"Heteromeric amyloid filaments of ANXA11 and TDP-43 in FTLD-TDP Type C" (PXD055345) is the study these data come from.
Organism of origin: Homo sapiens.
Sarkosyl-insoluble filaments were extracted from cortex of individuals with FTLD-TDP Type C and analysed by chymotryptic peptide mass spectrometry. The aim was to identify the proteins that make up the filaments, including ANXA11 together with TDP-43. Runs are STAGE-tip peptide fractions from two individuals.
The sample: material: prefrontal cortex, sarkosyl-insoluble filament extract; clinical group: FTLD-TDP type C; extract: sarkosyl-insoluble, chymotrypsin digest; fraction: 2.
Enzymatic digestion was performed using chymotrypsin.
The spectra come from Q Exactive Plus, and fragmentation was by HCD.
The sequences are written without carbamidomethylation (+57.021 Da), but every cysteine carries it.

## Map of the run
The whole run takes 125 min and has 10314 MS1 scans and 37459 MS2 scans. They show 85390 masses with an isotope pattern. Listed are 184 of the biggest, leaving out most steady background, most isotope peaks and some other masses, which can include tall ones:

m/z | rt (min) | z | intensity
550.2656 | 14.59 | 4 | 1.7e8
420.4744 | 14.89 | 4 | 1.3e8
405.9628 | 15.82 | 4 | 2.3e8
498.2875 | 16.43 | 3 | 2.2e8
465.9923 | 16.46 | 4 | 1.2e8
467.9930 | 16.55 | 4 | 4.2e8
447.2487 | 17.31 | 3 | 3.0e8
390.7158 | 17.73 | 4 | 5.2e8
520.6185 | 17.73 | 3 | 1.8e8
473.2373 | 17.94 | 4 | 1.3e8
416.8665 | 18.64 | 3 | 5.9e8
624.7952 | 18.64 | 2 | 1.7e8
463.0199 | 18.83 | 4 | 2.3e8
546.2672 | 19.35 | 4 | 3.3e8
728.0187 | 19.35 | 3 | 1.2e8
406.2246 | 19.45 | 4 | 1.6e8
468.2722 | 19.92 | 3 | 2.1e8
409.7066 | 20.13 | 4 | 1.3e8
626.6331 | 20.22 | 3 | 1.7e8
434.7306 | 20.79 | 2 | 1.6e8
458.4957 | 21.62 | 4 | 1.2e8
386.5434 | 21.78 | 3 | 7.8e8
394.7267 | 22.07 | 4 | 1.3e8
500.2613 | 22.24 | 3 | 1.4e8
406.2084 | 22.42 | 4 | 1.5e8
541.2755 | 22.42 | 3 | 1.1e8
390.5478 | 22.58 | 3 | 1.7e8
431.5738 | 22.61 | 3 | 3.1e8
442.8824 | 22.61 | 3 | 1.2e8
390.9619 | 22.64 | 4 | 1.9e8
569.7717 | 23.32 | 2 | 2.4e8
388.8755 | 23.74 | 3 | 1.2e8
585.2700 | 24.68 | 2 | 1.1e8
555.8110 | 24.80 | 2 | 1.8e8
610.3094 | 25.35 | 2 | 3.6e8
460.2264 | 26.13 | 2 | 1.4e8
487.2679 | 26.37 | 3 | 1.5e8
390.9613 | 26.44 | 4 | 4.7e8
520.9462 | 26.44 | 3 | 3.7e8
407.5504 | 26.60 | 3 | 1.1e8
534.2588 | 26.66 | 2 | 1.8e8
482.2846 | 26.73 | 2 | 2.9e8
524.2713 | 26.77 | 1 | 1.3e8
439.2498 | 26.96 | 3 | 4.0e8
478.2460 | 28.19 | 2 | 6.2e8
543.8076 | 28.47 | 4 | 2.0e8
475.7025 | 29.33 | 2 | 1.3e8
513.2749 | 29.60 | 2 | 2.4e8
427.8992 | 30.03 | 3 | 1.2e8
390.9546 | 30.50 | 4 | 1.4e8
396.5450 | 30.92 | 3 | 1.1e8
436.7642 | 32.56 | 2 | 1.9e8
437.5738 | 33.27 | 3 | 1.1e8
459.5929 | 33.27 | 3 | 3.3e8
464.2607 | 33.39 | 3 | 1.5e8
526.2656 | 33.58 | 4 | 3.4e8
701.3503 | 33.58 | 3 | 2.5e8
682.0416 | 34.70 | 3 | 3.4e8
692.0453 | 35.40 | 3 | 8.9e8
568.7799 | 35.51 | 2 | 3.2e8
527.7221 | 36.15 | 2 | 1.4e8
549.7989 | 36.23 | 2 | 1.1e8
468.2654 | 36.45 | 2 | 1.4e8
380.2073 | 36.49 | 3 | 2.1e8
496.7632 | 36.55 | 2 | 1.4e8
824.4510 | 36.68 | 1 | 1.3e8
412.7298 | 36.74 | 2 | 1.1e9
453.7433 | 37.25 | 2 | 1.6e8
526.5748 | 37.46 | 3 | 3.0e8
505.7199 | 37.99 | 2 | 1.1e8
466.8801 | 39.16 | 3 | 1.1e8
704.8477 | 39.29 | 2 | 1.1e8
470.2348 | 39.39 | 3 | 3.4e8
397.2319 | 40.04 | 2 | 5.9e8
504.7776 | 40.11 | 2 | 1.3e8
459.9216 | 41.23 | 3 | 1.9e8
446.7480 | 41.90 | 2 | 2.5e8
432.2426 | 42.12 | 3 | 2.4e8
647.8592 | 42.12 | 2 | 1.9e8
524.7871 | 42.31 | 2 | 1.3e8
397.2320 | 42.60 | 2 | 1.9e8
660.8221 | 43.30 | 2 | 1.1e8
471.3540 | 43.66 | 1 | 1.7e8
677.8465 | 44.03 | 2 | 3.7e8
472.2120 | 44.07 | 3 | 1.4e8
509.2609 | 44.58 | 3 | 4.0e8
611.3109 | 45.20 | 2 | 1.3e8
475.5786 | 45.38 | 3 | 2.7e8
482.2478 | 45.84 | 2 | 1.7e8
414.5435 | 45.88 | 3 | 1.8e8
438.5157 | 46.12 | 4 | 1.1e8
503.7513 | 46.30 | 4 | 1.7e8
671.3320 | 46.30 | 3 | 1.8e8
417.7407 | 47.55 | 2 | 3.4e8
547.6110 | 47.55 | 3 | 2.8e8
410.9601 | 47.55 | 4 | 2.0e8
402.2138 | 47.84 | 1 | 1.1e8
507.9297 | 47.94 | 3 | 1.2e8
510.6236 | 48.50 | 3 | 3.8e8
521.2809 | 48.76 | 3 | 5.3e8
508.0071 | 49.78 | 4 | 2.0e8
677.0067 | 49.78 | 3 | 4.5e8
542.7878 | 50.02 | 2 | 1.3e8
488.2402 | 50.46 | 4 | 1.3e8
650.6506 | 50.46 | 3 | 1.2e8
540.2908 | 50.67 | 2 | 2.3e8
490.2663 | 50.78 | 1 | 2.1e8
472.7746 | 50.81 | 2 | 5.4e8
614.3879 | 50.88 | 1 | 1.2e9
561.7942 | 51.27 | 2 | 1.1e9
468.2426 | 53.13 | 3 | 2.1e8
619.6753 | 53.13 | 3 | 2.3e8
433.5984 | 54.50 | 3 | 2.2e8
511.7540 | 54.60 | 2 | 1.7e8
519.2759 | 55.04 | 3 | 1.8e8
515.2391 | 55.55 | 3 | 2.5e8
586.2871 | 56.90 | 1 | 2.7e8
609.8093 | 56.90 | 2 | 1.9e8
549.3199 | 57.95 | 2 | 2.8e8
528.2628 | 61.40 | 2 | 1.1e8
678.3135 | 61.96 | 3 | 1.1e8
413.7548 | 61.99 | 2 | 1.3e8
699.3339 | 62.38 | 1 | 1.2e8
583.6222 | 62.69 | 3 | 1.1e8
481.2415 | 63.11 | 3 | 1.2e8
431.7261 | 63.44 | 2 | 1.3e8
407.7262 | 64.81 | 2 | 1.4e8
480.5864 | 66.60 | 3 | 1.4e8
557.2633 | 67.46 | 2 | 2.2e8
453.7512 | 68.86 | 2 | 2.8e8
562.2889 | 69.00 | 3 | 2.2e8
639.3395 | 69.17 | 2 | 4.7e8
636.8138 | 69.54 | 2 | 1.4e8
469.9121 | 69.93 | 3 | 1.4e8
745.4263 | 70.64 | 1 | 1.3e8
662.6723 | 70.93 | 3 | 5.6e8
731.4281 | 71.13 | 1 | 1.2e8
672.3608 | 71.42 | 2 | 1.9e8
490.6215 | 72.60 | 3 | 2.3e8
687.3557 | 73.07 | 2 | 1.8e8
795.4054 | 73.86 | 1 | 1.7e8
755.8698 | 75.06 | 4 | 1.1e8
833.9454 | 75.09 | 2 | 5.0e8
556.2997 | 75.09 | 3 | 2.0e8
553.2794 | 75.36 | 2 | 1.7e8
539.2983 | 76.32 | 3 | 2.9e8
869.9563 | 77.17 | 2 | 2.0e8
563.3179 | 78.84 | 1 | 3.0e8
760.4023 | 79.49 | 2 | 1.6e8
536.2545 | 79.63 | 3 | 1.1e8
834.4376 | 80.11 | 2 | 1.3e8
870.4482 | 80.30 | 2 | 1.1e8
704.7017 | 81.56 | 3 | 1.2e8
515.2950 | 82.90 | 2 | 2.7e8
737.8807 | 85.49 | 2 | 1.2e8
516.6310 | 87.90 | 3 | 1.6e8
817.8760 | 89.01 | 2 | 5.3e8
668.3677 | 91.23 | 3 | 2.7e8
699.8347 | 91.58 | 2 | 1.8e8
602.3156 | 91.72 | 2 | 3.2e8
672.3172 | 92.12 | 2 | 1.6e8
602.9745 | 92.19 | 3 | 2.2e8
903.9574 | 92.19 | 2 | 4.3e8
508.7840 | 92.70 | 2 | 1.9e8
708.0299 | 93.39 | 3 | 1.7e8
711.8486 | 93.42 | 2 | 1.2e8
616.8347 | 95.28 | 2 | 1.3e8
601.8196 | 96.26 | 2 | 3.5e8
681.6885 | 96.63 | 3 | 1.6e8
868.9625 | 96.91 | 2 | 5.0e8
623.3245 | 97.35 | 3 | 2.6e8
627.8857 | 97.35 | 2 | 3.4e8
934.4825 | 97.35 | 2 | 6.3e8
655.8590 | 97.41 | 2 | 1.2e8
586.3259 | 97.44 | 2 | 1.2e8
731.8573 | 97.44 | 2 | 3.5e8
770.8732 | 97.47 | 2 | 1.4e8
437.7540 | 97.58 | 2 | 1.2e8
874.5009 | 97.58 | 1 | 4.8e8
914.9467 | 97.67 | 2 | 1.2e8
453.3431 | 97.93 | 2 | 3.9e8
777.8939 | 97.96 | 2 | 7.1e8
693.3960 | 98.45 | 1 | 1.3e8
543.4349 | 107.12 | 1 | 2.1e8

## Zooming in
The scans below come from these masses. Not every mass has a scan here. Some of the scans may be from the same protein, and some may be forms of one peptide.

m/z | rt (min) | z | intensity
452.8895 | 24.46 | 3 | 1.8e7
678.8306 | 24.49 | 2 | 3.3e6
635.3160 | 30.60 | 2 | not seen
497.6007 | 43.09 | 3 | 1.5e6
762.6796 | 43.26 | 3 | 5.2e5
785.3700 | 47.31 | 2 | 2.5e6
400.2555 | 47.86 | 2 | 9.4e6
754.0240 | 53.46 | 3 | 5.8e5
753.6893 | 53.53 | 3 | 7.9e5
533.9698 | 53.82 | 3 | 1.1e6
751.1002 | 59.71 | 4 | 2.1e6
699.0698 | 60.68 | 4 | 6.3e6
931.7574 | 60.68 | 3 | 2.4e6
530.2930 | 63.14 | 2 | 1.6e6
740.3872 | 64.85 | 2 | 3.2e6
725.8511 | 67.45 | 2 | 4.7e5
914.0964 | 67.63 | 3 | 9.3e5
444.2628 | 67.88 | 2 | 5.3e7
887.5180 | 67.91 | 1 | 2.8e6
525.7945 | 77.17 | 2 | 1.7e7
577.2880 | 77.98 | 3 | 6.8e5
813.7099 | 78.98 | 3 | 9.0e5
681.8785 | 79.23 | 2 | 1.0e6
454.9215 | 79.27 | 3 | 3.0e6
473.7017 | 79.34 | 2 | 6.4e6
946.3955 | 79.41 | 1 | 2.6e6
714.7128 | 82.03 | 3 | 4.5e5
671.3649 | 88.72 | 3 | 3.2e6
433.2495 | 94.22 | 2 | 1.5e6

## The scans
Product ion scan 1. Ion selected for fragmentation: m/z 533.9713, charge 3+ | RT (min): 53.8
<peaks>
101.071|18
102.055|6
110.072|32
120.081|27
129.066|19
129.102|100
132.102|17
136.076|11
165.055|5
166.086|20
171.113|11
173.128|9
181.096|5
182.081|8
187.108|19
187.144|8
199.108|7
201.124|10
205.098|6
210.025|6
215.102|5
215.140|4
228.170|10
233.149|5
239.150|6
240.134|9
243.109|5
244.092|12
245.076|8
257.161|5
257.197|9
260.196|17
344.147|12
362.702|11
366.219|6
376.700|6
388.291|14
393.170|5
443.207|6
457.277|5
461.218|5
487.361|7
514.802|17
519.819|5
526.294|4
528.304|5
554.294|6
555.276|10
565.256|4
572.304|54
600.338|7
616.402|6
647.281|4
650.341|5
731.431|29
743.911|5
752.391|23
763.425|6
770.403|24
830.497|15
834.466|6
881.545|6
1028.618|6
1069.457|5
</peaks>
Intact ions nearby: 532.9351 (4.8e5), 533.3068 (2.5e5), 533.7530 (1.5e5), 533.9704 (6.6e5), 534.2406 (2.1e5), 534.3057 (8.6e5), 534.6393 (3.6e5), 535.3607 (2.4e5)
Interpretation: KQSLDPTVDEVKKL
Reliability: 99%
Source protein: Regulatory-associated protein of mTOR (RPTOR, Q8N122)
Ion assignments:
mz,ion
132.10,y1
260.20,y2
388.29,y3
487.36,y4
616.40,y5
731.43,y6
366.22,y6^2
830.50,y7
514.80,y9^2
257.16,b2
457.28,b4
572.30,b5
770.40,b7
239.15,b2-18
240.13,b2-17
120.08,b2-18^2
554.29,b5-18
555.28,b5-17
752.39,b7-18
376.70,b7-18^2
171.11,internal-PT-28
173.13,internal-SL-28
181.10,internal-PT-18
187.11,internal-VD-28
199.11,internal-PT
201.12,internal-SL
215.10,internal-VD
228.17,internal-VK
245.08,internal-DE
257.20,internal-KK
344.15,internal-VDE
101.07,immonium Q
102.06,immonium E

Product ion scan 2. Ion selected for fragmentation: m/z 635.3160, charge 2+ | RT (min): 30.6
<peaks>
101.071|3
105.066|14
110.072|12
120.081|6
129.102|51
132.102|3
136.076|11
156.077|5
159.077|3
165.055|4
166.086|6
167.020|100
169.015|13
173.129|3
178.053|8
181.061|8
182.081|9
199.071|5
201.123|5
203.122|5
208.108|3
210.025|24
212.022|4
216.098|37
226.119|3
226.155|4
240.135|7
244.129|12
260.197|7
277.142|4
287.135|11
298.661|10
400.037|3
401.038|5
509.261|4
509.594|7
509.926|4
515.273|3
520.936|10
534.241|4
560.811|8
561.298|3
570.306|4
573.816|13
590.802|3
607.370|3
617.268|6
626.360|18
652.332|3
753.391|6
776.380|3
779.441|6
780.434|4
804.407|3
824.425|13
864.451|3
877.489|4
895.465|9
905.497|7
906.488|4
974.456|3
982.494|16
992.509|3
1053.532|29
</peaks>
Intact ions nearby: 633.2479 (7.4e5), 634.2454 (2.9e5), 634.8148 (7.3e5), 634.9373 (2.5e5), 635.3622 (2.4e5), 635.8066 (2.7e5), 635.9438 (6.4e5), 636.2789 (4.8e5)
Interpretation: SQASAATRNSLY picked at isotope +1
Reliability: 99%
Source protein: RNA-binding protein 4B (RBM4B, Q9BQ04)
Ion assignments:
mz,ion
182.08,y1
753.39,y6
824.43,y7
895.47,y8
982.49,y9
1053.53,y10
216.10,b2
287.14,b3
974.46,b10
199.07,b2-17
226.12,internal-AAT-18
244.13,internal-AAT
101.07,immonium Q
136.08,immonium Y

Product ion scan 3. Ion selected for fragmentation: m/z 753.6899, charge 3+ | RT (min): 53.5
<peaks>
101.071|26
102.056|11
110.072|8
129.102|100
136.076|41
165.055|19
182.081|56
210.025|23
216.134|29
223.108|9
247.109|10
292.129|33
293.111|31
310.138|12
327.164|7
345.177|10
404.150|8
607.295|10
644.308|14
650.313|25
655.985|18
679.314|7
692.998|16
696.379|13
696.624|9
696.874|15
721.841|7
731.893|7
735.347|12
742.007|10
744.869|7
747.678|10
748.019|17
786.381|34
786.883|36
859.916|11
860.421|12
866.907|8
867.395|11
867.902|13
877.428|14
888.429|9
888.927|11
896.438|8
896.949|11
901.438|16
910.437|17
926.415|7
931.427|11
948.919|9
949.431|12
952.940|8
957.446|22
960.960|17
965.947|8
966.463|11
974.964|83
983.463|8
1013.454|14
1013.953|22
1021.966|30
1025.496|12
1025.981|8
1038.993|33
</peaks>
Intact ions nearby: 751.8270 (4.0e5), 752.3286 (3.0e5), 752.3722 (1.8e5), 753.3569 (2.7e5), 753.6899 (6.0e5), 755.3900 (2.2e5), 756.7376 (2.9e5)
Interpretation: SKECPVDRTGRVADFTEQY picked at isotope +1
Reliability: 99%
Source protein: RNA-binding protein 4B (RBM4B, Q9BQ04)
Ion assignments:
mz,ion
182.08,y1
310.14,y2
877.43,y15^2
957.45,y16^2
1021.97,y17^2
216.13,b2
345.18,b3
786.38,b14^2
859.92,b15^2
910.44,b16^2
974.96,b17^2
1038.99,b18^2
292.13,y2-18
293.11,y2-17
948.92,y16-17^2
1013.45,y17-17^2
327.16,b3-18
901.44,b16-18^2
965.95,b17-18^2
747.68,parent-17^3
101.07,immonium Q
102.06,immonium E
136.08,immonium Y
786.88,b14^2 M+1
860.42,b15^2 M+1
1013.95,y17-17^2 M+1

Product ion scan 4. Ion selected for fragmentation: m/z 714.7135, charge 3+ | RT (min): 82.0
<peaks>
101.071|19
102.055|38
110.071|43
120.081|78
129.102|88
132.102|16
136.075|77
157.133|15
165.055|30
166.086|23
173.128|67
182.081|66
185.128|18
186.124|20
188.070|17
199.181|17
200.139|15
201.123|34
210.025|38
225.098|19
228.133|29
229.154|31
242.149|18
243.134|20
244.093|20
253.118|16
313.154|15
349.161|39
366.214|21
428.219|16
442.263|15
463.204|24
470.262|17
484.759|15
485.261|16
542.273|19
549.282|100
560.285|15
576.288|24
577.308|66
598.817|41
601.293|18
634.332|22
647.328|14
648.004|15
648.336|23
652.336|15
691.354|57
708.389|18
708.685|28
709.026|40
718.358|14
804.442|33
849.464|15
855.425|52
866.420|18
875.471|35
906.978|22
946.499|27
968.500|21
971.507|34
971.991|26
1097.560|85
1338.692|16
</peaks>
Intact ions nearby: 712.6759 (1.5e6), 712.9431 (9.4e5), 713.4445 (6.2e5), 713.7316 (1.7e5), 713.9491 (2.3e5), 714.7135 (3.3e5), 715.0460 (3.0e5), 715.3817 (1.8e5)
Interpretation: ALQREQELEVAAINPNHPL
Reliability: 99%
Source protein: Regulatory-associated protein of mTOR (RPTOR, Q8N122)
Ion assignments:
mz,ion
132.10,y1
229.15,y2
366.21,y3
577.31,y5
691.35,y6
804.44,y7
875.47,y8
946.50,y9
185.13,b2
855.43,b7
428.22,b7^2
968.50,b8
484.76,b8^2
1097.56,b9
549.28,b9^2
598.82,b10^2
634.33,b11^2
1338.69,b12
560.29,y5-17
906.98,y16-17^2
708.39,b6-18
157.13,a2
709.03,parent-17^3
200.14,internal-IN-28
228.13,internal-IN
242.15,internal-LQ
243.13,internal-EL
349.16,internal-PNH
463.20,internal-NPNH
101.07,immonium Q
102.06,immonium E
110.07,immonium H
485.26,b8^2 M+1

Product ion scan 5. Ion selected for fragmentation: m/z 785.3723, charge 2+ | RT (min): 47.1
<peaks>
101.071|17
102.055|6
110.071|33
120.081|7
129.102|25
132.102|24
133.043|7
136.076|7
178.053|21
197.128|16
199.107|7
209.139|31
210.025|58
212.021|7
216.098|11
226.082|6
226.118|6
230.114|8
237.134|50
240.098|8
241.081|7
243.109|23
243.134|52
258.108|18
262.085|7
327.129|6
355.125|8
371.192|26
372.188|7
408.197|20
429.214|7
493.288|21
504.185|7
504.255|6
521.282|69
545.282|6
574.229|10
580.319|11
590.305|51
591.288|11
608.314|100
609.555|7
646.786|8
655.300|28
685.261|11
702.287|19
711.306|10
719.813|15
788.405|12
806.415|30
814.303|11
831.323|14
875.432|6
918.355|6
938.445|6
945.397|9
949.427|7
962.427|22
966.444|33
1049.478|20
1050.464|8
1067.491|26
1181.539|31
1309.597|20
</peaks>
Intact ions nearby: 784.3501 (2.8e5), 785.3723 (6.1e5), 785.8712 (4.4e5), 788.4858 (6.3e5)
Interpretation: HVGNISPTCTNQEL
Reliability: 99%
Source protein: RNA-binding protein 4B (RBM4B, Q9BQ04)
Ion assignments:
mz,ion
132.10,y1
962.43,y8
237.13,b2
408.20,b4
521.28,b5
608.31,b6
806.42,b8
966.44,b9
1067.49,b10
1181.54,b11
1309.60,b12
655.30,b12^2
243.13,y2-18
371.19,y3-18
945.40,y8-17
504.26,b5-17
590.31,b6-18
591.29,b6-17
788.41,b8-18
949.43,b9-17
1049.48,b10-18
1050.46,b10-17
646.79,b12-17^2
711.31,b13-17^2
209.14,a2
493.29,a5
580.32,a6
938.45,a9
199.11,internal-PT
216.10,internal-TN
230.11,internal-QE-28
240.10,internal-QE-18
243.11,internal-NQ
258.11,internal-QE
262.09,internal-TC
372.19,internal-GNIS
504.19,internal-CTNQ
574.23,internal-PTCTN
702.29,internal-PTCTNQ
101.07,immonium Q
102.06,immonium E
110.07,immonium H
133.04,immonium C(cam)

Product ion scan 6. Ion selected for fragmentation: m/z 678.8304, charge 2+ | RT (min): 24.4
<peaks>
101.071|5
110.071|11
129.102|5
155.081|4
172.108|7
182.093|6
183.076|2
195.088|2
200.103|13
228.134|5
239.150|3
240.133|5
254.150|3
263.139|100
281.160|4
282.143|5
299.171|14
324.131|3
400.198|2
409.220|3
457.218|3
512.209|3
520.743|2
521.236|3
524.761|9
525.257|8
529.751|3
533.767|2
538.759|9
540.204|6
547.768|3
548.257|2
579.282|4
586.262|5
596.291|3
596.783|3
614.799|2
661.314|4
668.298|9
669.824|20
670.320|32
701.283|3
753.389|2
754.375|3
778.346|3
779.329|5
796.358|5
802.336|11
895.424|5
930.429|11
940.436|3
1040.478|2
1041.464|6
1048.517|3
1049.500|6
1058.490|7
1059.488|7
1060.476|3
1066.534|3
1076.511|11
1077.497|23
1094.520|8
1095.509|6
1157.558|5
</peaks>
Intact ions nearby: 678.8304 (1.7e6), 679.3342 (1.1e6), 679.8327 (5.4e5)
Interpretation: QAVQKTDEGHPF
Reliability: 90%
Not ruled out: QAVQKSEEGHPF [10%]
Source protein: Reticulon-1 (RTN1, Q16799)
Ion assignments, assuming the first:
mz,ion
263.14,y2
400.20,y3
457.22,y4
586.26,y5
701.28,y6
802.34,y7
930.43,y8
1058.49,y9
529.75,y9^2
1157.56,y10
579.28,y10^2
614.80,y11^2
200.10,b2
299.17,b3
1094.52,b10
547.77,b10^2
596.29,b11^2
1040.48,y9-18
1041.46,y9-17
520.74,y9-18^2
521.24,y9-17^2
182.09,b2-18
183.08,b2-17
281.16,b3-18
282.14,b3-17
409.22,b4-18
753.39,b7-18
754.38,b7-17
940.44,b9-17
1076.51,b10-18
1077.50,b10-17
538.76,b10-18^2
101.07,a1
172.11,a2
669.82,parent-18^2
670.32,parent-17^2
195.09,internal-GH
228.13,internal-VQ
324.13,internal-EGH
110.07,immonium H
1059.49,y9 M+1

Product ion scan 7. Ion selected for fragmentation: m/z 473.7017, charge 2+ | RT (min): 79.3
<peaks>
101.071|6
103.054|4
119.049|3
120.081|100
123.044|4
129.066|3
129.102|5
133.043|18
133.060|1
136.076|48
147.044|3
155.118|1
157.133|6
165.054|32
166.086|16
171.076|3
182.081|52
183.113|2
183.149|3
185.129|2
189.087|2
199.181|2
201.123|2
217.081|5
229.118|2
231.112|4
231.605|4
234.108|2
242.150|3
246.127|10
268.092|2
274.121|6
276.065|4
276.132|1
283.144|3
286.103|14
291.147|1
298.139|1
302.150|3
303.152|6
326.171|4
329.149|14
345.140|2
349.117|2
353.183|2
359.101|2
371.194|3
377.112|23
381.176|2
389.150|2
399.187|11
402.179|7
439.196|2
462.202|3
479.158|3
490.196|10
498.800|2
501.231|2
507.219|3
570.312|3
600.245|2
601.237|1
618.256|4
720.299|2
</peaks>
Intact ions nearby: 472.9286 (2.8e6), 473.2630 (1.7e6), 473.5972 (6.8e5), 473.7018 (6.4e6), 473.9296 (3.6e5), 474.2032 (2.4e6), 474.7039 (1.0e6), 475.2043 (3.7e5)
Interpretation: TDCLQFY
Reliability: 95%
Source protein: Reticulon-1 (RTN1, Q16799)
Ion assignments:
mz,ion
182.08,y1
329.15,y2
217.08,b2
377.11,b3
490.20,b4
618.26,b5
439.20,y3-18
359.10,b3-18
600.25,b5-18
189.09,a2
349.12,a3
462.20,a4
242.15,internal-LQ
246.13,internal-CL-28
274.12,internal-CL
276.07,internal-DC
276.13,internal-QF
389.15,internal-DCL
402.18,internal-CLQ
101.07,immonium Q
120.08,immonium F
133.04,immonium C(cam)
136.08,immonium Y

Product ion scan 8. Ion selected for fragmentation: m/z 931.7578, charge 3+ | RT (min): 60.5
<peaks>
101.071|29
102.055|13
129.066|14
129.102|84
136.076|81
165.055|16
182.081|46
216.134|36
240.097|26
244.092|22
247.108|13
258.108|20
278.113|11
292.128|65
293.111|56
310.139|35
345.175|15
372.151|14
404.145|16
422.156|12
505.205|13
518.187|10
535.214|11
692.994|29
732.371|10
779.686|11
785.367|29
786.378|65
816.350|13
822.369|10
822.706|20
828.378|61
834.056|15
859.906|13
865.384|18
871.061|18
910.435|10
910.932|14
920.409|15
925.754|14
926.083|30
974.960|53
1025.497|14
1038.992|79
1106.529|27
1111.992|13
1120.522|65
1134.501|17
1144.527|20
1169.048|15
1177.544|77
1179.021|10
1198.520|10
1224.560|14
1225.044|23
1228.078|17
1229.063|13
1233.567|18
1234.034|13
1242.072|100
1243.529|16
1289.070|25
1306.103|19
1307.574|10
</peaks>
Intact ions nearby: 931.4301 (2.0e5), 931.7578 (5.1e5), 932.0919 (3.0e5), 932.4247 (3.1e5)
Interpretation: SKECPVDRTGRVADFTEQYNEQY picked at isotope +1
Reliability: 99%
Source protein: RNA-binding protein 4B (RBM4B, Q9BQ04)
Ion assignments:
mz,ion
182.08,y1
310.14,y2
1144.53,y19^2
1224.56,y20^2
1289.07,y21^2
216.13,b2
345.18,b3
505.21,b4
816.35,b7
786.38,b14^2
859.91,b15^2
910.44,b16^2
974.96,b17^2
1038.99,b18^2
1120.52,b19^2
1177.54,b20^2
1242.07,b21^2
1306.10,b22^2
292.13,y2-18
293.11,y2-17
422.16,y3-17
535.21,y4-18
1111.99,b19-17^2
1169.05,b20-17^2
1233.57,b21-17^2
925.75,parent-17^3
240.10,internal-EQ-18
244.09,internal-NE
258.11,internal-EQ
278.11,internal-YN
372.15,internal-NEQ
101.07,immonium Q
102.06,immonium E
136.08,immonium Y
910.93,b16^2 M+1
926.08,parent-17^3 M+1

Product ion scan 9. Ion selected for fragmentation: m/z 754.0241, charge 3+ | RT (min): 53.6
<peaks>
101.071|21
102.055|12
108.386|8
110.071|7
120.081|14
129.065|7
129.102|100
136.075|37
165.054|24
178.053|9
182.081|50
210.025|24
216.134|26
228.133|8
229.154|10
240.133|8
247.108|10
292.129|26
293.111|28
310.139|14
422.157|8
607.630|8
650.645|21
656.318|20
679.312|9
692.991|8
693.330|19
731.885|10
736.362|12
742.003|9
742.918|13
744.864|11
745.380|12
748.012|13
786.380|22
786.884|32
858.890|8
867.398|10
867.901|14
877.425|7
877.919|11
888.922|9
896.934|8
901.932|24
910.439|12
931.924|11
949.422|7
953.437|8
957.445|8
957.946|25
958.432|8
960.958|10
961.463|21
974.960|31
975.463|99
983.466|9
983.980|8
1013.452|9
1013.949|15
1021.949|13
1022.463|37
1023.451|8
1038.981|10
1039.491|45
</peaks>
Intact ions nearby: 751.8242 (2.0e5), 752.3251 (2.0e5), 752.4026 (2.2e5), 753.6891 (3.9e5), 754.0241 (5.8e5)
Interpretation: SKECPVDRTGRVADFTEQY picked at isotope +2
Reliability: 90%
Source protein: RNA-binding protein 4B (RBM4B, Q9BQ04)
Ion assignments:
mz,ion
182.08,y1
310.14,y2
877.43,y15^2
957.45,y16^2
216.13,b2
786.38,b14^2
910.44,b16^2
974.96,b17^2
1038.98,b18^2
292.13,y2-18
293.11,y2-17
422.16,y3-17
1013.45,y17-17^2
901.93,b16-17^2
101.07,immonium Q
102.06,immonium E
120.08,immonium F
136.08,immonium Y
786.88,b14^2 M+1
957.95,y16^2 M+1
975.46,b17^2 M+1
1013.95,y17-17^2 M+1
1039.49,b18^2 M+1

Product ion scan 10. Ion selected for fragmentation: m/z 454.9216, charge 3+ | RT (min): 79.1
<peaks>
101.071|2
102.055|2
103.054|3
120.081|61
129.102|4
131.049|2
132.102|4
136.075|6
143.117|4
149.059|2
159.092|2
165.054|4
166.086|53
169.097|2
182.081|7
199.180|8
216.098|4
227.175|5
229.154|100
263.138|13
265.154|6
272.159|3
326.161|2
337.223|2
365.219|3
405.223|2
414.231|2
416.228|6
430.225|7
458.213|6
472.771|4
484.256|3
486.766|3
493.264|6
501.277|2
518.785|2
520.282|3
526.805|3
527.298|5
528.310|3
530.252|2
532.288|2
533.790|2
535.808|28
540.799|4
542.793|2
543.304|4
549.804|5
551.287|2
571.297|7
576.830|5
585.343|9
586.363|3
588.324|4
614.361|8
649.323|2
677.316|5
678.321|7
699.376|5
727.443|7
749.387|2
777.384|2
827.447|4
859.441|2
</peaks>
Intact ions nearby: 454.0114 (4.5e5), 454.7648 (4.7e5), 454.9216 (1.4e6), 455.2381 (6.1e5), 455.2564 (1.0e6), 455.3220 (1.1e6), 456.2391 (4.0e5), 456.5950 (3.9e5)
Interpretation: WRDIKQTGIVF
Reliability: 99%
Source protein: Reticulon-1 (RTN1, Q16799)
Ion assignments:
mz,ion
166.09,y1
265.15,y2
458.21,b3
571.30,b4
827.45,b6
414.23,b6^2
493.26,b8^2
549.80,b9^2
326.16,b2-17
405.22,b6-18^2
484.26,b8-18^2
540.80,b9-18^2
543.30,a4
272.16,internal-TGI
101.07,immonium Q
120.08,immonium F
159.09,immonium W

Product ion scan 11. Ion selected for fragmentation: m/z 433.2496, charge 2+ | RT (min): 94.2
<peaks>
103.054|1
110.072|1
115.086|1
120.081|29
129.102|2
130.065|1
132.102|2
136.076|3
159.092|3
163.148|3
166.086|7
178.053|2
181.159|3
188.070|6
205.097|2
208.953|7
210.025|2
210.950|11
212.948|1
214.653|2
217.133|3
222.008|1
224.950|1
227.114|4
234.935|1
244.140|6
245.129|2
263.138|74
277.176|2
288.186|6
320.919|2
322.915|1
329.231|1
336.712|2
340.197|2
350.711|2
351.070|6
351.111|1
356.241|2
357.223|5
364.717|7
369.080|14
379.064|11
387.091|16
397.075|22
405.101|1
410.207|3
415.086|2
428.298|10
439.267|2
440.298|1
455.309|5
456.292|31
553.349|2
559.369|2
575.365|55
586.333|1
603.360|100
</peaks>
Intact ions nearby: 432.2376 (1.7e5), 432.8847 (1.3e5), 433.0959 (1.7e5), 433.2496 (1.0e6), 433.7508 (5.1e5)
Interpretation: SRIVFPF
Reliability: 85%
Source protein: Gamma-aminobutyric acid receptor subunit beta-3 (GABRB3, P28472)
Ion assignments:
mz,ion
166.09,y1
263.14,y2
410.21,y3
244.14,b2
357.22,b3
456.29,b4
603.36,b5
350.71,b6^2
245.13,y2-18
227.11,b2-17
340.20,b3-17
439.27,b4-17
586.33,b5-17
329.23,a3
428.30,a4
575.37,a5
120.08,immonium F

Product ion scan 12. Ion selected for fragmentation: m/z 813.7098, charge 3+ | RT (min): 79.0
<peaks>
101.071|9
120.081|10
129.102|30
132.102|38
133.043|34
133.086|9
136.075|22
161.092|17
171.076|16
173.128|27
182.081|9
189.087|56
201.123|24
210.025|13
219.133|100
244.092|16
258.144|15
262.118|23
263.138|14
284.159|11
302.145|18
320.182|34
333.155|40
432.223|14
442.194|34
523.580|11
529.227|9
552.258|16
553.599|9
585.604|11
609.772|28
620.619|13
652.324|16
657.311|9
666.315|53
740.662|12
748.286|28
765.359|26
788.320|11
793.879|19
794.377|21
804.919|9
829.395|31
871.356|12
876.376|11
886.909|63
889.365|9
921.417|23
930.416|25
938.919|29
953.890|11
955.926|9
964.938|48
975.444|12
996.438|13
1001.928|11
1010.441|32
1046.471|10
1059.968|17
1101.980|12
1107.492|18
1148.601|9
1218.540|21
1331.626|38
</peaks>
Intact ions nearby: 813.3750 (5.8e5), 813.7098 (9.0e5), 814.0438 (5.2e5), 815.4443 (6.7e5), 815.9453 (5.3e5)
Interpretation: DTDREMKVQDIPTGADSCVTSL picked at isotope +1
Reliability: 99%
Source protein: Regulatory-associated protein of mTOR (RPTOR, Q8N122)
Ion assignments:
mz,ion
132.10,y1
219.13,y2
320.18,y3
666.32,y6
1010.44,y10
1107.49,y11
748.29,b6
876.38,b7
975.44,b8
552.26,b9^2
1218.54,b10
609.77,b10^2
1331.63,b11
765.36,b13^2
793.88,b14^2
829.40,b15^2
886.91,b16^2
930.42,b17^2
1059.97,b19^2
201.12,y2-18
657.31,b11-18^2
921.42,b17-18^2
1001.93,b18-17^2
1101.98,b20-17^2
189.09,a2
244.09,internal-QD
442.19,internal-PTGAD
101.07,immonium Q
133.04,immonium C(cam)
794.38,b14^2 M+1

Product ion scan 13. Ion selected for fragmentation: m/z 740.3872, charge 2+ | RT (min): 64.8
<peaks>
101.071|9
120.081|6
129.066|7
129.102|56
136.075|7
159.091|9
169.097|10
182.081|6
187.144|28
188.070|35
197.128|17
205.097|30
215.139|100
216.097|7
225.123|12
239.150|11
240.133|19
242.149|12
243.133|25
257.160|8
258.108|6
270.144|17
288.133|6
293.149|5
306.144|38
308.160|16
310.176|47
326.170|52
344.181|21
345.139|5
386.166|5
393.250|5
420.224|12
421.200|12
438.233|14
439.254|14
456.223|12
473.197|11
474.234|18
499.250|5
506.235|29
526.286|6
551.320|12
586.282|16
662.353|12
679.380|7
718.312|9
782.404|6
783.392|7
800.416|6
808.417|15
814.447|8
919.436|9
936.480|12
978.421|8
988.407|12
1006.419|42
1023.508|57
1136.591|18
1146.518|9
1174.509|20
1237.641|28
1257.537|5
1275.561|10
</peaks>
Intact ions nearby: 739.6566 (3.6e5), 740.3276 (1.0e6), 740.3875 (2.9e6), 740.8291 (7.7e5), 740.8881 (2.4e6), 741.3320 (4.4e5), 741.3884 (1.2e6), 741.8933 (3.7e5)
Interpretation: EITLSQEQIQKY
Reliability: 99%
Source protein: Reticulon-1 (RTN1, Q16799)
Ion assignments:
mz,ion
182.08,y1
310.18,y2
438.23,y3
551.32,y4
679.38,y5
808.42,y6
936.48,y7
1023.51,y8
1136.59,y9
1237.64,y10
243.13,b2
344.18,b3
293.15,y2-17
420.22,y3-18
662.35,y5-17
225.12,b2-18
326.17,b3-18
439.25,b4-18
526.29,b5-18
783.39,b7-18
215.14,a2
216.10,internal-SQ
242.15,internal-QI
257.16,internal-QK
258.11,internal-QE
345.14,internal-SQE
386.17,internal-QEQ
473.20,internal-SQEQ
499.25,internal-QEQI
101.07,immonium Q
136.08,immonium Y

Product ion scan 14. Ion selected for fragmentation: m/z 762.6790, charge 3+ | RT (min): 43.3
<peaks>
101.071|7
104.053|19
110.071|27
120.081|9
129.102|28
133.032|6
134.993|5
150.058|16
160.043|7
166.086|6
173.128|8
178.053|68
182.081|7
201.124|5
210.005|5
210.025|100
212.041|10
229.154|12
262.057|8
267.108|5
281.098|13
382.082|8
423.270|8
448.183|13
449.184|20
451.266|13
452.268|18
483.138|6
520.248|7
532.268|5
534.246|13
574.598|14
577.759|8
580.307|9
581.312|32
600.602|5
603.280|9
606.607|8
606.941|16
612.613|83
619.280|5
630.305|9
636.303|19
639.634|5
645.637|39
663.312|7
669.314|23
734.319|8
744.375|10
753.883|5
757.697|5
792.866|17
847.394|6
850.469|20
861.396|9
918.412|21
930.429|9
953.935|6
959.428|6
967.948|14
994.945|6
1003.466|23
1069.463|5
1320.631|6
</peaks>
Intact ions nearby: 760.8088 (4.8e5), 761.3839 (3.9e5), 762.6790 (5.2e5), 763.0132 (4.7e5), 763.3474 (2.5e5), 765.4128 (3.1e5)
Interpretation: VGNSAERTDHSTTIDHNVAMM
Reliability: 90%
Source protein: Regulatory-associated protein of mTOR (RPTOR, Q8N122)
Ion assignments:
mz,ion
150.06,y1
281.10,y2
930.43,b9
534.25,b10^2
577.76,b11^2
792.87,b15^2
861.40,b16^2
918.41,b17^2
967.95,b18^2
1003.47,b19^2
619.28,b12-18^2
959.43,b18-17^2
994.95,b19-17^2
129.10,a2
104.05,immonium M
110.07,immonium H

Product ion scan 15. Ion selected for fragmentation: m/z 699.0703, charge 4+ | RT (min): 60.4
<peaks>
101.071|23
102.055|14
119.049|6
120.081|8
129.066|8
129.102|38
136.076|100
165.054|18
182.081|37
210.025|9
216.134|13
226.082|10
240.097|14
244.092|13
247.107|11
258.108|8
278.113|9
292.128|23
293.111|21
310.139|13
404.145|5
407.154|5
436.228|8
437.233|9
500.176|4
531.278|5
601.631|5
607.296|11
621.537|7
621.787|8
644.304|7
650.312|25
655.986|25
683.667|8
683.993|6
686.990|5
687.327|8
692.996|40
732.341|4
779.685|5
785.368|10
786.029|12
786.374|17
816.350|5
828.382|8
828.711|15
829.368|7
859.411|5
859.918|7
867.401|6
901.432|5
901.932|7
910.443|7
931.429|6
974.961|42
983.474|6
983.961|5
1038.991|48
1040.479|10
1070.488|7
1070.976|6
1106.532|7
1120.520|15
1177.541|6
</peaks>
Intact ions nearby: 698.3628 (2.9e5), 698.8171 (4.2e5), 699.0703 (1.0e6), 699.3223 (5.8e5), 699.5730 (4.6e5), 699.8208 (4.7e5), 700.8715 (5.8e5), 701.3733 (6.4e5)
Interpretation: SKECPVDRTGRVADFTEQYNEQY picked at isotope +1
Reliability: 98%
Source protein: RNA-binding protein 4B (RBM4B, Q9BQ04)
Ion assignments:
mz,ion
182.08,y1
310.14,y2
216.13,b2
816.35,b7
786.37,b14^2
859.92,b15^2
910.44,b16^2
607.30,b16^3
974.96,b17^2
650.31,b17^3
1038.99,b18^2
693.00,b18^3
1120.52,b19^2
1177.54,b20^2
785.37,b20^3
828.38,b21^3
292.13,y2-18
293.11,y2-17
901.43,b16-18^2
901.93,b16-17^2
931.43,parent^3
226.08,internal-NE-18
240.10,internal-EQ-18
244.09,internal-NE
258.11,internal-EQ
278.11,internal-YN
407.15,internal-YNE
101.07,immonium Q
102.06,immonium E
120.08,immonium F
136.08,immonium Y
828.71,b21^3 M+1

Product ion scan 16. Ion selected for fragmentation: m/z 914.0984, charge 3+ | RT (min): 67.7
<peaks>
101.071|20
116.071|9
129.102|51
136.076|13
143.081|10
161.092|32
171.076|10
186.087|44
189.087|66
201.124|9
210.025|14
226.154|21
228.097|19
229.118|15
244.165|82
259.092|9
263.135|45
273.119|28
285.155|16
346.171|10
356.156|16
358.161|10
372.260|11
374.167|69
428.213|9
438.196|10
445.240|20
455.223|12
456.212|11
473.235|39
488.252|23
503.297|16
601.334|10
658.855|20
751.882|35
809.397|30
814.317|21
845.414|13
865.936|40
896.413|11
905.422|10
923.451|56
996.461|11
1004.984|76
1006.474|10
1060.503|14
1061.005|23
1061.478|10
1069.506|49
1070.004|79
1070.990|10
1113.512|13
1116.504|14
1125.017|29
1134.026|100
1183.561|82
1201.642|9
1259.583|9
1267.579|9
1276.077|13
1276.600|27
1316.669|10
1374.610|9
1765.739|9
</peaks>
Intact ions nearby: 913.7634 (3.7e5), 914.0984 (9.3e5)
Interpretation: TSGQVEEYDLDADDINSRVEMKPK picked at isotope +1
Reliability: 99%
Source protein: Aquaporin-1 (AQP1, P29972)
Ion assignments:
mz,ion
244.17,y2
372.26,y3
503.30,y4
601.33,y10^2
658.86,y11^2
751.88,y13^2
809.40,y14^2
865.94,y15^2
923.45,y16^2
1004.98,y17^2
1069.51,y18^2
1134.03,y19^2
1183.56,y20^2
189.09,b2
374.17,b4
473.24,b5
1765.74,b16
129.10,y1-18
226.15,y2-18
996.46,y17-17^2
1060.50,y18-18^2
1125.02,y19-18^2
1267.58,y22-17^2
171.08,b2-18
228.10,b3-18
356.16,b4-18
455.22,b5-18
456.21,b5-17
161.09,a2
346.17,a4
445.24,a5
186.09,internal-GQ
201.12,internal-VE-28
229.12,internal-VE
259.09,internal-EE
273.12,internal-SGQ
285.16,internal-GQV
358.16,internal-VEE
488.25,internal-VEMK
101.07,immonium Q
136.08,immonium Y
1061.01,y18-18^2 M+1
1070.00,y18^2 M+1

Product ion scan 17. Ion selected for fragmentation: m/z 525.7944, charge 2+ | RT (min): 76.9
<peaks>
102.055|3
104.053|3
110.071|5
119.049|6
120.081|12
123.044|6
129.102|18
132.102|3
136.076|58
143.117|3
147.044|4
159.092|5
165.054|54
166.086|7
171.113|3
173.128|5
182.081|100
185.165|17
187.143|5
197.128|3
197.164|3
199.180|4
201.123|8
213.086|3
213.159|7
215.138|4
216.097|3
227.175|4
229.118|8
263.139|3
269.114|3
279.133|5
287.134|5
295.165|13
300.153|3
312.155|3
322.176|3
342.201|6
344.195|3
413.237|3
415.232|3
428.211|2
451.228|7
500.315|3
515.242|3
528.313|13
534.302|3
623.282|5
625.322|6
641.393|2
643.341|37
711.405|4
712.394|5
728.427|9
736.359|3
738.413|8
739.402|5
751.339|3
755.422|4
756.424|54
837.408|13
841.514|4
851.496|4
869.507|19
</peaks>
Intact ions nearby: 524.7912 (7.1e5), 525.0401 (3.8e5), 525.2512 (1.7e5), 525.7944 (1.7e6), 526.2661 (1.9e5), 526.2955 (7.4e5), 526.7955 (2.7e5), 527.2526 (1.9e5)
Interpretation: KSQAIDLLY
Reliability: 99%
Source protein: a variant or close relative of Reticulon-1 (RTN1, Q16799)
Ion assignments:
mz,ion
182.08,y1
295.17,y2
344.20,b3
415.23,b4
528.31,b5
643.34,b6
322.18,b6^2
756.42,b7
869.51,b8
738.41,b7-18
739.40,b7-17
851.50,b8-18
500.32,a5
728.43,a7
841.51,a8
199.18,internal-LL-28
201.12,internal-ID-28
216.10,internal-SQ
227.18,internal-LL
229.12,internal-ID
287.13,internal-SQA
300.15,internal-AID
342.20,internal-IDL
413.24,internal-AIDL
428.21,internal-QAID
136.08,immonium Y

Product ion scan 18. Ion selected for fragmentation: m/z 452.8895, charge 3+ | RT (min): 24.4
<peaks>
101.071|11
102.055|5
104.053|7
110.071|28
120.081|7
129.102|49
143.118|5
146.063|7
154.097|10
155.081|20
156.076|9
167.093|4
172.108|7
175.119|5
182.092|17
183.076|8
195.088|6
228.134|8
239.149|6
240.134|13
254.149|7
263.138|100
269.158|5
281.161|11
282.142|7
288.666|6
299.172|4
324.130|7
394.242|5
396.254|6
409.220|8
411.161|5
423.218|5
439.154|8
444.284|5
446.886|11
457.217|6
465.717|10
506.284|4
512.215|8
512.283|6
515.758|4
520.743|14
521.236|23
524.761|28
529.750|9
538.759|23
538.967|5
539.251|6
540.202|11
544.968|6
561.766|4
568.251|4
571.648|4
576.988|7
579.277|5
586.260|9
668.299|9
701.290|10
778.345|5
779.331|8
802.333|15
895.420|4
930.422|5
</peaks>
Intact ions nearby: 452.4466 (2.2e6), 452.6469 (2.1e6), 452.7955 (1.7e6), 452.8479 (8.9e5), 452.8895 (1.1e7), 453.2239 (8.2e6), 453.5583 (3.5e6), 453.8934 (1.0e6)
The same neutral mass as scan 6, in a different charge state and at about the same time. Shared peaks include scan 6's y2, y4, y5, y6, y7, y8, y9^2 and y10^2.
Interpretation: QAVQKTDEGHPF
Reliability: 85%
Not ruled out: QAVQKSEEGHPF [15%]
Source protein: Reticulon-1 (RTN1, Q16799)
Ion assignments, assuming the first:
mz,ion
263.14,y2
457.22,y4
586.26,y5
701.29,y6
802.33,y7
930.42,y8
465.72,y8^2
529.75,y9^2
579.28,y10^2
299.17,b3
568.25,y5-18
520.74,y9-18^2
521.24,y9-17^2
182.09,b2-18
183.08,b2-17
281.16,b3-18
282.14,b3-17
409.22,b4-18
269.16,b5-18^2
538.76,b10-18^2
539.25,b10-17^2
101.07,a1
172.11,a2
446.89,parent-18^3
167.09,internal-GH-28
195.09,internal-GH
228.13,internal-VQ
324.13,internal-EGH
439.15,internal-DEGH
102.06,immonium E
110.07,immonium H
120.08,immonium F

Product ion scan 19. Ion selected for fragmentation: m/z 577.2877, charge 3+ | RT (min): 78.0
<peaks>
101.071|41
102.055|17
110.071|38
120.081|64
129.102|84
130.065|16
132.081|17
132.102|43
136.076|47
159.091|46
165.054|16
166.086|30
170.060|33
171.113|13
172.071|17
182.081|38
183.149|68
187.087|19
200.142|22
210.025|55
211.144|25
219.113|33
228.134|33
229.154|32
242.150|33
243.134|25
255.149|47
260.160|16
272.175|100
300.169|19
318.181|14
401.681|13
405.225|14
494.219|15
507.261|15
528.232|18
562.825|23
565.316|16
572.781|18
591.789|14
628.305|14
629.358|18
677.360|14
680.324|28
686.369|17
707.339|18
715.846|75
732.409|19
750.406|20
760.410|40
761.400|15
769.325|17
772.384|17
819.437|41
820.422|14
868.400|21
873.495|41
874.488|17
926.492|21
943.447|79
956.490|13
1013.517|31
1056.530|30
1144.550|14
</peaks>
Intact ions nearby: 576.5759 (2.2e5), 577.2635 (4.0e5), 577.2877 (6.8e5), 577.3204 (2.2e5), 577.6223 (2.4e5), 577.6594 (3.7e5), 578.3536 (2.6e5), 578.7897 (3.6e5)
Interpretation: WIASQMGHSEVVRVM
Reliability: 99%
Source protein: Ankyrin repeat domain-containing protein 29 (ANKRD29, Q8N6D5)
Ion assignments:
mz,ion
405.23,y3
732.41,y6
819.44,y7
956.49,y8
1013.52,y9
507.26,y9^2
1144.55,y10
572.78,y10^2
680.32,y12^2
715.85,y13^2
772.38,y14^2
300.17,b2
628.31,y11-17^2
707.34,y13-17^2
272.18,a2
101.07,immonium Q
102.06,immonium E
110.07,immonium H
159.09,immonium W

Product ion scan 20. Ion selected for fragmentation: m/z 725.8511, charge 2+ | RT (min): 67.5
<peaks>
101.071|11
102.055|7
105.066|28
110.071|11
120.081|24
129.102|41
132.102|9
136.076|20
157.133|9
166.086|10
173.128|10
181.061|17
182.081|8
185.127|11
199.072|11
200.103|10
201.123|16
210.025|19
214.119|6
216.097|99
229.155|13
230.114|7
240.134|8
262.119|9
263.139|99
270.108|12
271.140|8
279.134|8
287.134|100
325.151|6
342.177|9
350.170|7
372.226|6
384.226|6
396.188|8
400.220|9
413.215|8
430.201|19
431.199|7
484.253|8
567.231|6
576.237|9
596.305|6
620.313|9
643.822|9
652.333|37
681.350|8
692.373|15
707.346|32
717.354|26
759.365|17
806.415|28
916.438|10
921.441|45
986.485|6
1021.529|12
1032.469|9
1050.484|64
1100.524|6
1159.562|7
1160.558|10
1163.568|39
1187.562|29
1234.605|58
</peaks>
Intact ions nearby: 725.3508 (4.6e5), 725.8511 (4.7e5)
Interpretation: SQALEDVSRGGSPF picked at isotope +1
Reliability: 99%
Source protein: Nuclear receptor coactivator 5 (NCOA5, Q9HCD5)
Ion assignments:
mz,ion
166.09,y1
263.14,y2
350.17,y3
620.31,y6
707.35,y7
806.42,y8
921.44,y9
1050.48,y10
1163.57,y11
1234.61,y12
216.10,b2
287.13,b3
400.22,b4
986.49,b9
1100.52,b11
1187.56,b12
1032.47,y10-18
199.07,b2-17
270.11,b3-17
372.23,a4
1159.56,a12
157.13,internal-AL-28
185.13,internal-AL
200.10,internal-QA
101.07,immonium Q
102.06,immonium E
120.08,immonium F
1160.56,a12 M+1

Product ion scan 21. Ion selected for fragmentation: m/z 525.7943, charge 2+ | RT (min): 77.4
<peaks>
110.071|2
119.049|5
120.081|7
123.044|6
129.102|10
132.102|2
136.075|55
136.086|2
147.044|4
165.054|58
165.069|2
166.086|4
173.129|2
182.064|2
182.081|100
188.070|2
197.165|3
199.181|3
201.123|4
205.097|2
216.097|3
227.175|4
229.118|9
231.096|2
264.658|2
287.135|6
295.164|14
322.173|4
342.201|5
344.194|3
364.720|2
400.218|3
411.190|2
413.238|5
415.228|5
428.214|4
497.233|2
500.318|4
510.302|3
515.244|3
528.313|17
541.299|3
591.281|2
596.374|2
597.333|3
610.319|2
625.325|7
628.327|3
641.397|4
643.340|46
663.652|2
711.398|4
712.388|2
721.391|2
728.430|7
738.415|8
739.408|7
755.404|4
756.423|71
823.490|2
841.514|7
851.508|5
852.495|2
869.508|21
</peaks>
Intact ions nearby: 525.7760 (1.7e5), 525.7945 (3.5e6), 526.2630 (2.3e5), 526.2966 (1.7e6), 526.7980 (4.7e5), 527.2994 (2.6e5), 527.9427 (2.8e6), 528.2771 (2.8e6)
Same precursor as scan 17. Recurring here: that scan's b4, b5, b6, b6^2, b7, b8, y1 and y2.
Interpretation: KSQAIDLLY
Reliability: 99%
Source protein: a variant or close relative of Reticulon-1 (RTN1, Q16799)
Ion assignments:
mz,ion
182.08,y1
295.16,y2
344.19,b3
415.23,b4
528.31,b5
264.66,b5^2
643.34,b6
322.17,b6^2
756.42,b7
869.51,b8
510.30,b5-18
625.33,b6-18
738.42,b7-18
500.32,a5
728.43,a7
841.51,a8
199.18,internal-LL-28
201.12,internal-ID-28
216.10,internal-SQ
227.18,internal-LL
229.12,internal-ID
287.14,internal-SQA
342.20,internal-IDL
400.22,internal-SQAI
413.24,internal-AIDL
428.21,internal-QAID
136.08,immonium Y

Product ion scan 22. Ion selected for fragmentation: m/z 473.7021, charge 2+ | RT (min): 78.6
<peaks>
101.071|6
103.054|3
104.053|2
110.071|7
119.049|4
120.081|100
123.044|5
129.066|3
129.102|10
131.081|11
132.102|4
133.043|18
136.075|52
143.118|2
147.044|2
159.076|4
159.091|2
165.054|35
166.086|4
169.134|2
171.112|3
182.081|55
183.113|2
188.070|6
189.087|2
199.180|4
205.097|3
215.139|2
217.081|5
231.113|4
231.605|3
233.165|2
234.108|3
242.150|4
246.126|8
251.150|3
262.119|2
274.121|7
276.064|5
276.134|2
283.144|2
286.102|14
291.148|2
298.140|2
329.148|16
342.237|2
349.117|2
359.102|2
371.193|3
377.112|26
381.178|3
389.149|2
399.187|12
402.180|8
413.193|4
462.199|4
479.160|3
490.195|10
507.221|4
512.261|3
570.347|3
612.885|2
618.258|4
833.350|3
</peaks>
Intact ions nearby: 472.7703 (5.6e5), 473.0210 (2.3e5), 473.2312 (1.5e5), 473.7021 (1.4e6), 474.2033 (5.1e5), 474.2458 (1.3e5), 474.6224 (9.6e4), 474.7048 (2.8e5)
Same precursor as scan 7. The peaks in common include scan 7's b2, b3, b4, b5, y1 and y2.
Interpretation: TDCLQFY
Reliability: 99%
Source protein: Reticulon-1 (RTN1, Q16799)
Ion assignments:
mz,ion
182.08,y1
329.15,y2
217.08,b2
377.11,b3
490.20,b4
618.26,b5
359.10,b3-18
189.09,a2
349.12,a3
462.20,a4
242.15,internal-LQ
246.13,internal-CL-28
274.12,internal-CL
276.06,internal-DC
276.13,internal-QF
389.15,internal-DCL
402.18,internal-CLQ
101.07,immonium Q
120.08,immonium F
133.04,immonium C(cam)
136.08,immonium Y

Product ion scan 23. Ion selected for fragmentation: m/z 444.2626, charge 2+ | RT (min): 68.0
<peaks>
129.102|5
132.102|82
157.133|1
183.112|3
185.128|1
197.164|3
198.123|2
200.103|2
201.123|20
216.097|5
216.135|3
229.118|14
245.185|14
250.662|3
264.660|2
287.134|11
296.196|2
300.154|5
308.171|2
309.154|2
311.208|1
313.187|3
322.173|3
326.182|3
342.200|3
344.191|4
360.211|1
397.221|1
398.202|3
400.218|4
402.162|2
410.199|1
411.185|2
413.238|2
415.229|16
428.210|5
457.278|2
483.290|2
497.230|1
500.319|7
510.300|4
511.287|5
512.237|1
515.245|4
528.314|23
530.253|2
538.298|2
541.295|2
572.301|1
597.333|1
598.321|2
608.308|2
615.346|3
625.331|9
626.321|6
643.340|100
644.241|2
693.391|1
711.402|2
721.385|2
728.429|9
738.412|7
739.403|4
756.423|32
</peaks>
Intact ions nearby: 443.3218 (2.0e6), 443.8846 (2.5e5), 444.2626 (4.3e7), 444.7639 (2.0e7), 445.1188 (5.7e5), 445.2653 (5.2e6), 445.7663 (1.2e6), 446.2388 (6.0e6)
Relative to scan 21, this peptide measures about 163.06 Da lighter. Shared peaks include that scan's b3, b4, b5, b5^2, b6, b6^2 and b7. Moved by the same mass: scan 21's y2 to 132.10 (y1 here).
Interpretation: KSQAIDLL
Reliability: 99%
Source protein: a variant or close relative of Reticulon-1 (RTN1, Q16799)
Ion assignments:
mz,ion
132.10,y1
245.19,y2
360.21,y3
216.14,b2
344.19,b3
415.23,b4
528.31,b5
264.66,b5^2
643.34,b6
322.17,b6^2
756.42,b7
342.20,y3-18
198.12,b2-18
326.18,b3-18
397.22,b4-18
398.20,b4-17
510.30,b5-18
511.29,b5-17
625.33,b6-18
738.41,b7-18
739.40,b7-17
500.32,a5
615.35,a6
728.43,a7
157.13,internal-AI-28
185.13,internal-AI
200.10,internal-QA
201.12,internal-ID-28
216.10,internal-SQ
229.12,internal-ID
287.13,internal-SQA
300.15,internal-AID
313.19,internal-QAI
400.22,internal-SQAI
413.24,internal-AIDL
428.21,internal-QAID

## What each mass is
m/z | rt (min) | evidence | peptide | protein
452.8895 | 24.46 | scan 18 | QAVQKTDEGHPF | RTN1
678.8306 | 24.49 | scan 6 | QAVQKTDEGHPF | RTN1
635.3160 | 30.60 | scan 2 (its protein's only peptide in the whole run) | SQASAATRNSLY picked at isotope +1 | RBM4B (rests on one peptide)
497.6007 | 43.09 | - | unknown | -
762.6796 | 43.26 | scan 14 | VGNSAERTDHSTTIDHNVAMM | RPTOR
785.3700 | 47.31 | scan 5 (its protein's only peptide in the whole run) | HVGNISPTCTNQEL | RBM4B (rests on one peptide)
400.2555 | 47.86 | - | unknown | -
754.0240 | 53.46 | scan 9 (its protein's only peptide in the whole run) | SKECPVDRTGRVADFTEQY picked at isotope +2 | RBM4B (rests on one peptide)
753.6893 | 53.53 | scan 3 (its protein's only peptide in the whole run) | SKECPVDRTGRVADFTEQY picked at isotope +1 | RBM4B (rests on one peptide)
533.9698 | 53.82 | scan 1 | KQSLDPTVDEVKKL | RPTOR
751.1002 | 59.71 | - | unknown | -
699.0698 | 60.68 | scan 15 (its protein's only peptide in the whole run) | SKECPVDRTGRVADFTEQYNEQY picked at isotope +1 | RBM4B (rests on one peptide)
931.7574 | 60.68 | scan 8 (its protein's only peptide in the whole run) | SKECPVDRTGRVADFTEQYNEQY picked at isotope +1 | RBM4B (rests on one peptide)
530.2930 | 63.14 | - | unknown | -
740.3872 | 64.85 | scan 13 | EITLSQEQIQKY | RTN1
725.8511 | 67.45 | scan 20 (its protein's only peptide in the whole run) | SQALEDVSRGGSPF picked at isotope +1 | NCOA5 (rests on one peptide)
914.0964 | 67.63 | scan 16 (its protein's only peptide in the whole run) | TSGQVEEYDLDADDINSRVEMKPK picked at isotope +1 | AQP1 (rests on one peptide)
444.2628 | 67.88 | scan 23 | KSQAIDLL | a variant or close relative of RTN1
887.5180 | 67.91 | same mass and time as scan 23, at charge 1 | KSQAIDLL | a variant or close relative of RTN1
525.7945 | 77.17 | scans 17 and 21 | KSQAIDLLY | a variant or close relative of RTN1
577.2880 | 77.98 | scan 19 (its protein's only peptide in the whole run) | WIASQMGHSEVVRVM | ANKRD29 (rests on one peptide)
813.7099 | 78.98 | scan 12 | DTDREMKVQDIPTGADSCVTSL picked at isotope +1 | RPTOR
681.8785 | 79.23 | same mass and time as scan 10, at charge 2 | WRDIKQTGIVF | RTN1
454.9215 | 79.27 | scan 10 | WRDIKQTGIVF | RTN1
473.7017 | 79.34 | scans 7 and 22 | TDCLQFY | RTN1
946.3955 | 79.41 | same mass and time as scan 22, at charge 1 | TDCLQFY | RTN1
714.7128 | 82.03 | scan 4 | ALQREQELEVAAINPNHPL | RPTOR
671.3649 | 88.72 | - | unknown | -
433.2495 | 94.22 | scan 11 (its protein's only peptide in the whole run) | SRIVFPF | GABRB3 (rests on one peptide)

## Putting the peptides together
- Scans 1, 4, 12 and 14: 4 peptides of Regulatory-associated protein of mTOR (RPTOR, Q8N122). These scans cover residues 120-133, 210-228, 627-647 and 1151-1172 of its 1335 residues.
- Scans 2, 3, 5, 8, 9 and 15: 4 peptides of RNA-binding protein 4B (RBM4B, Q9BQ04). These scans cover residues 81-94, 172-194 and 329-340 of its 359 residues.
- Scans 6, 7, 10, 13, 17, 18, 21, 22 and 23: 6 peptides of Reticulon-1 (RTN1, Q16799) or of its close relatives.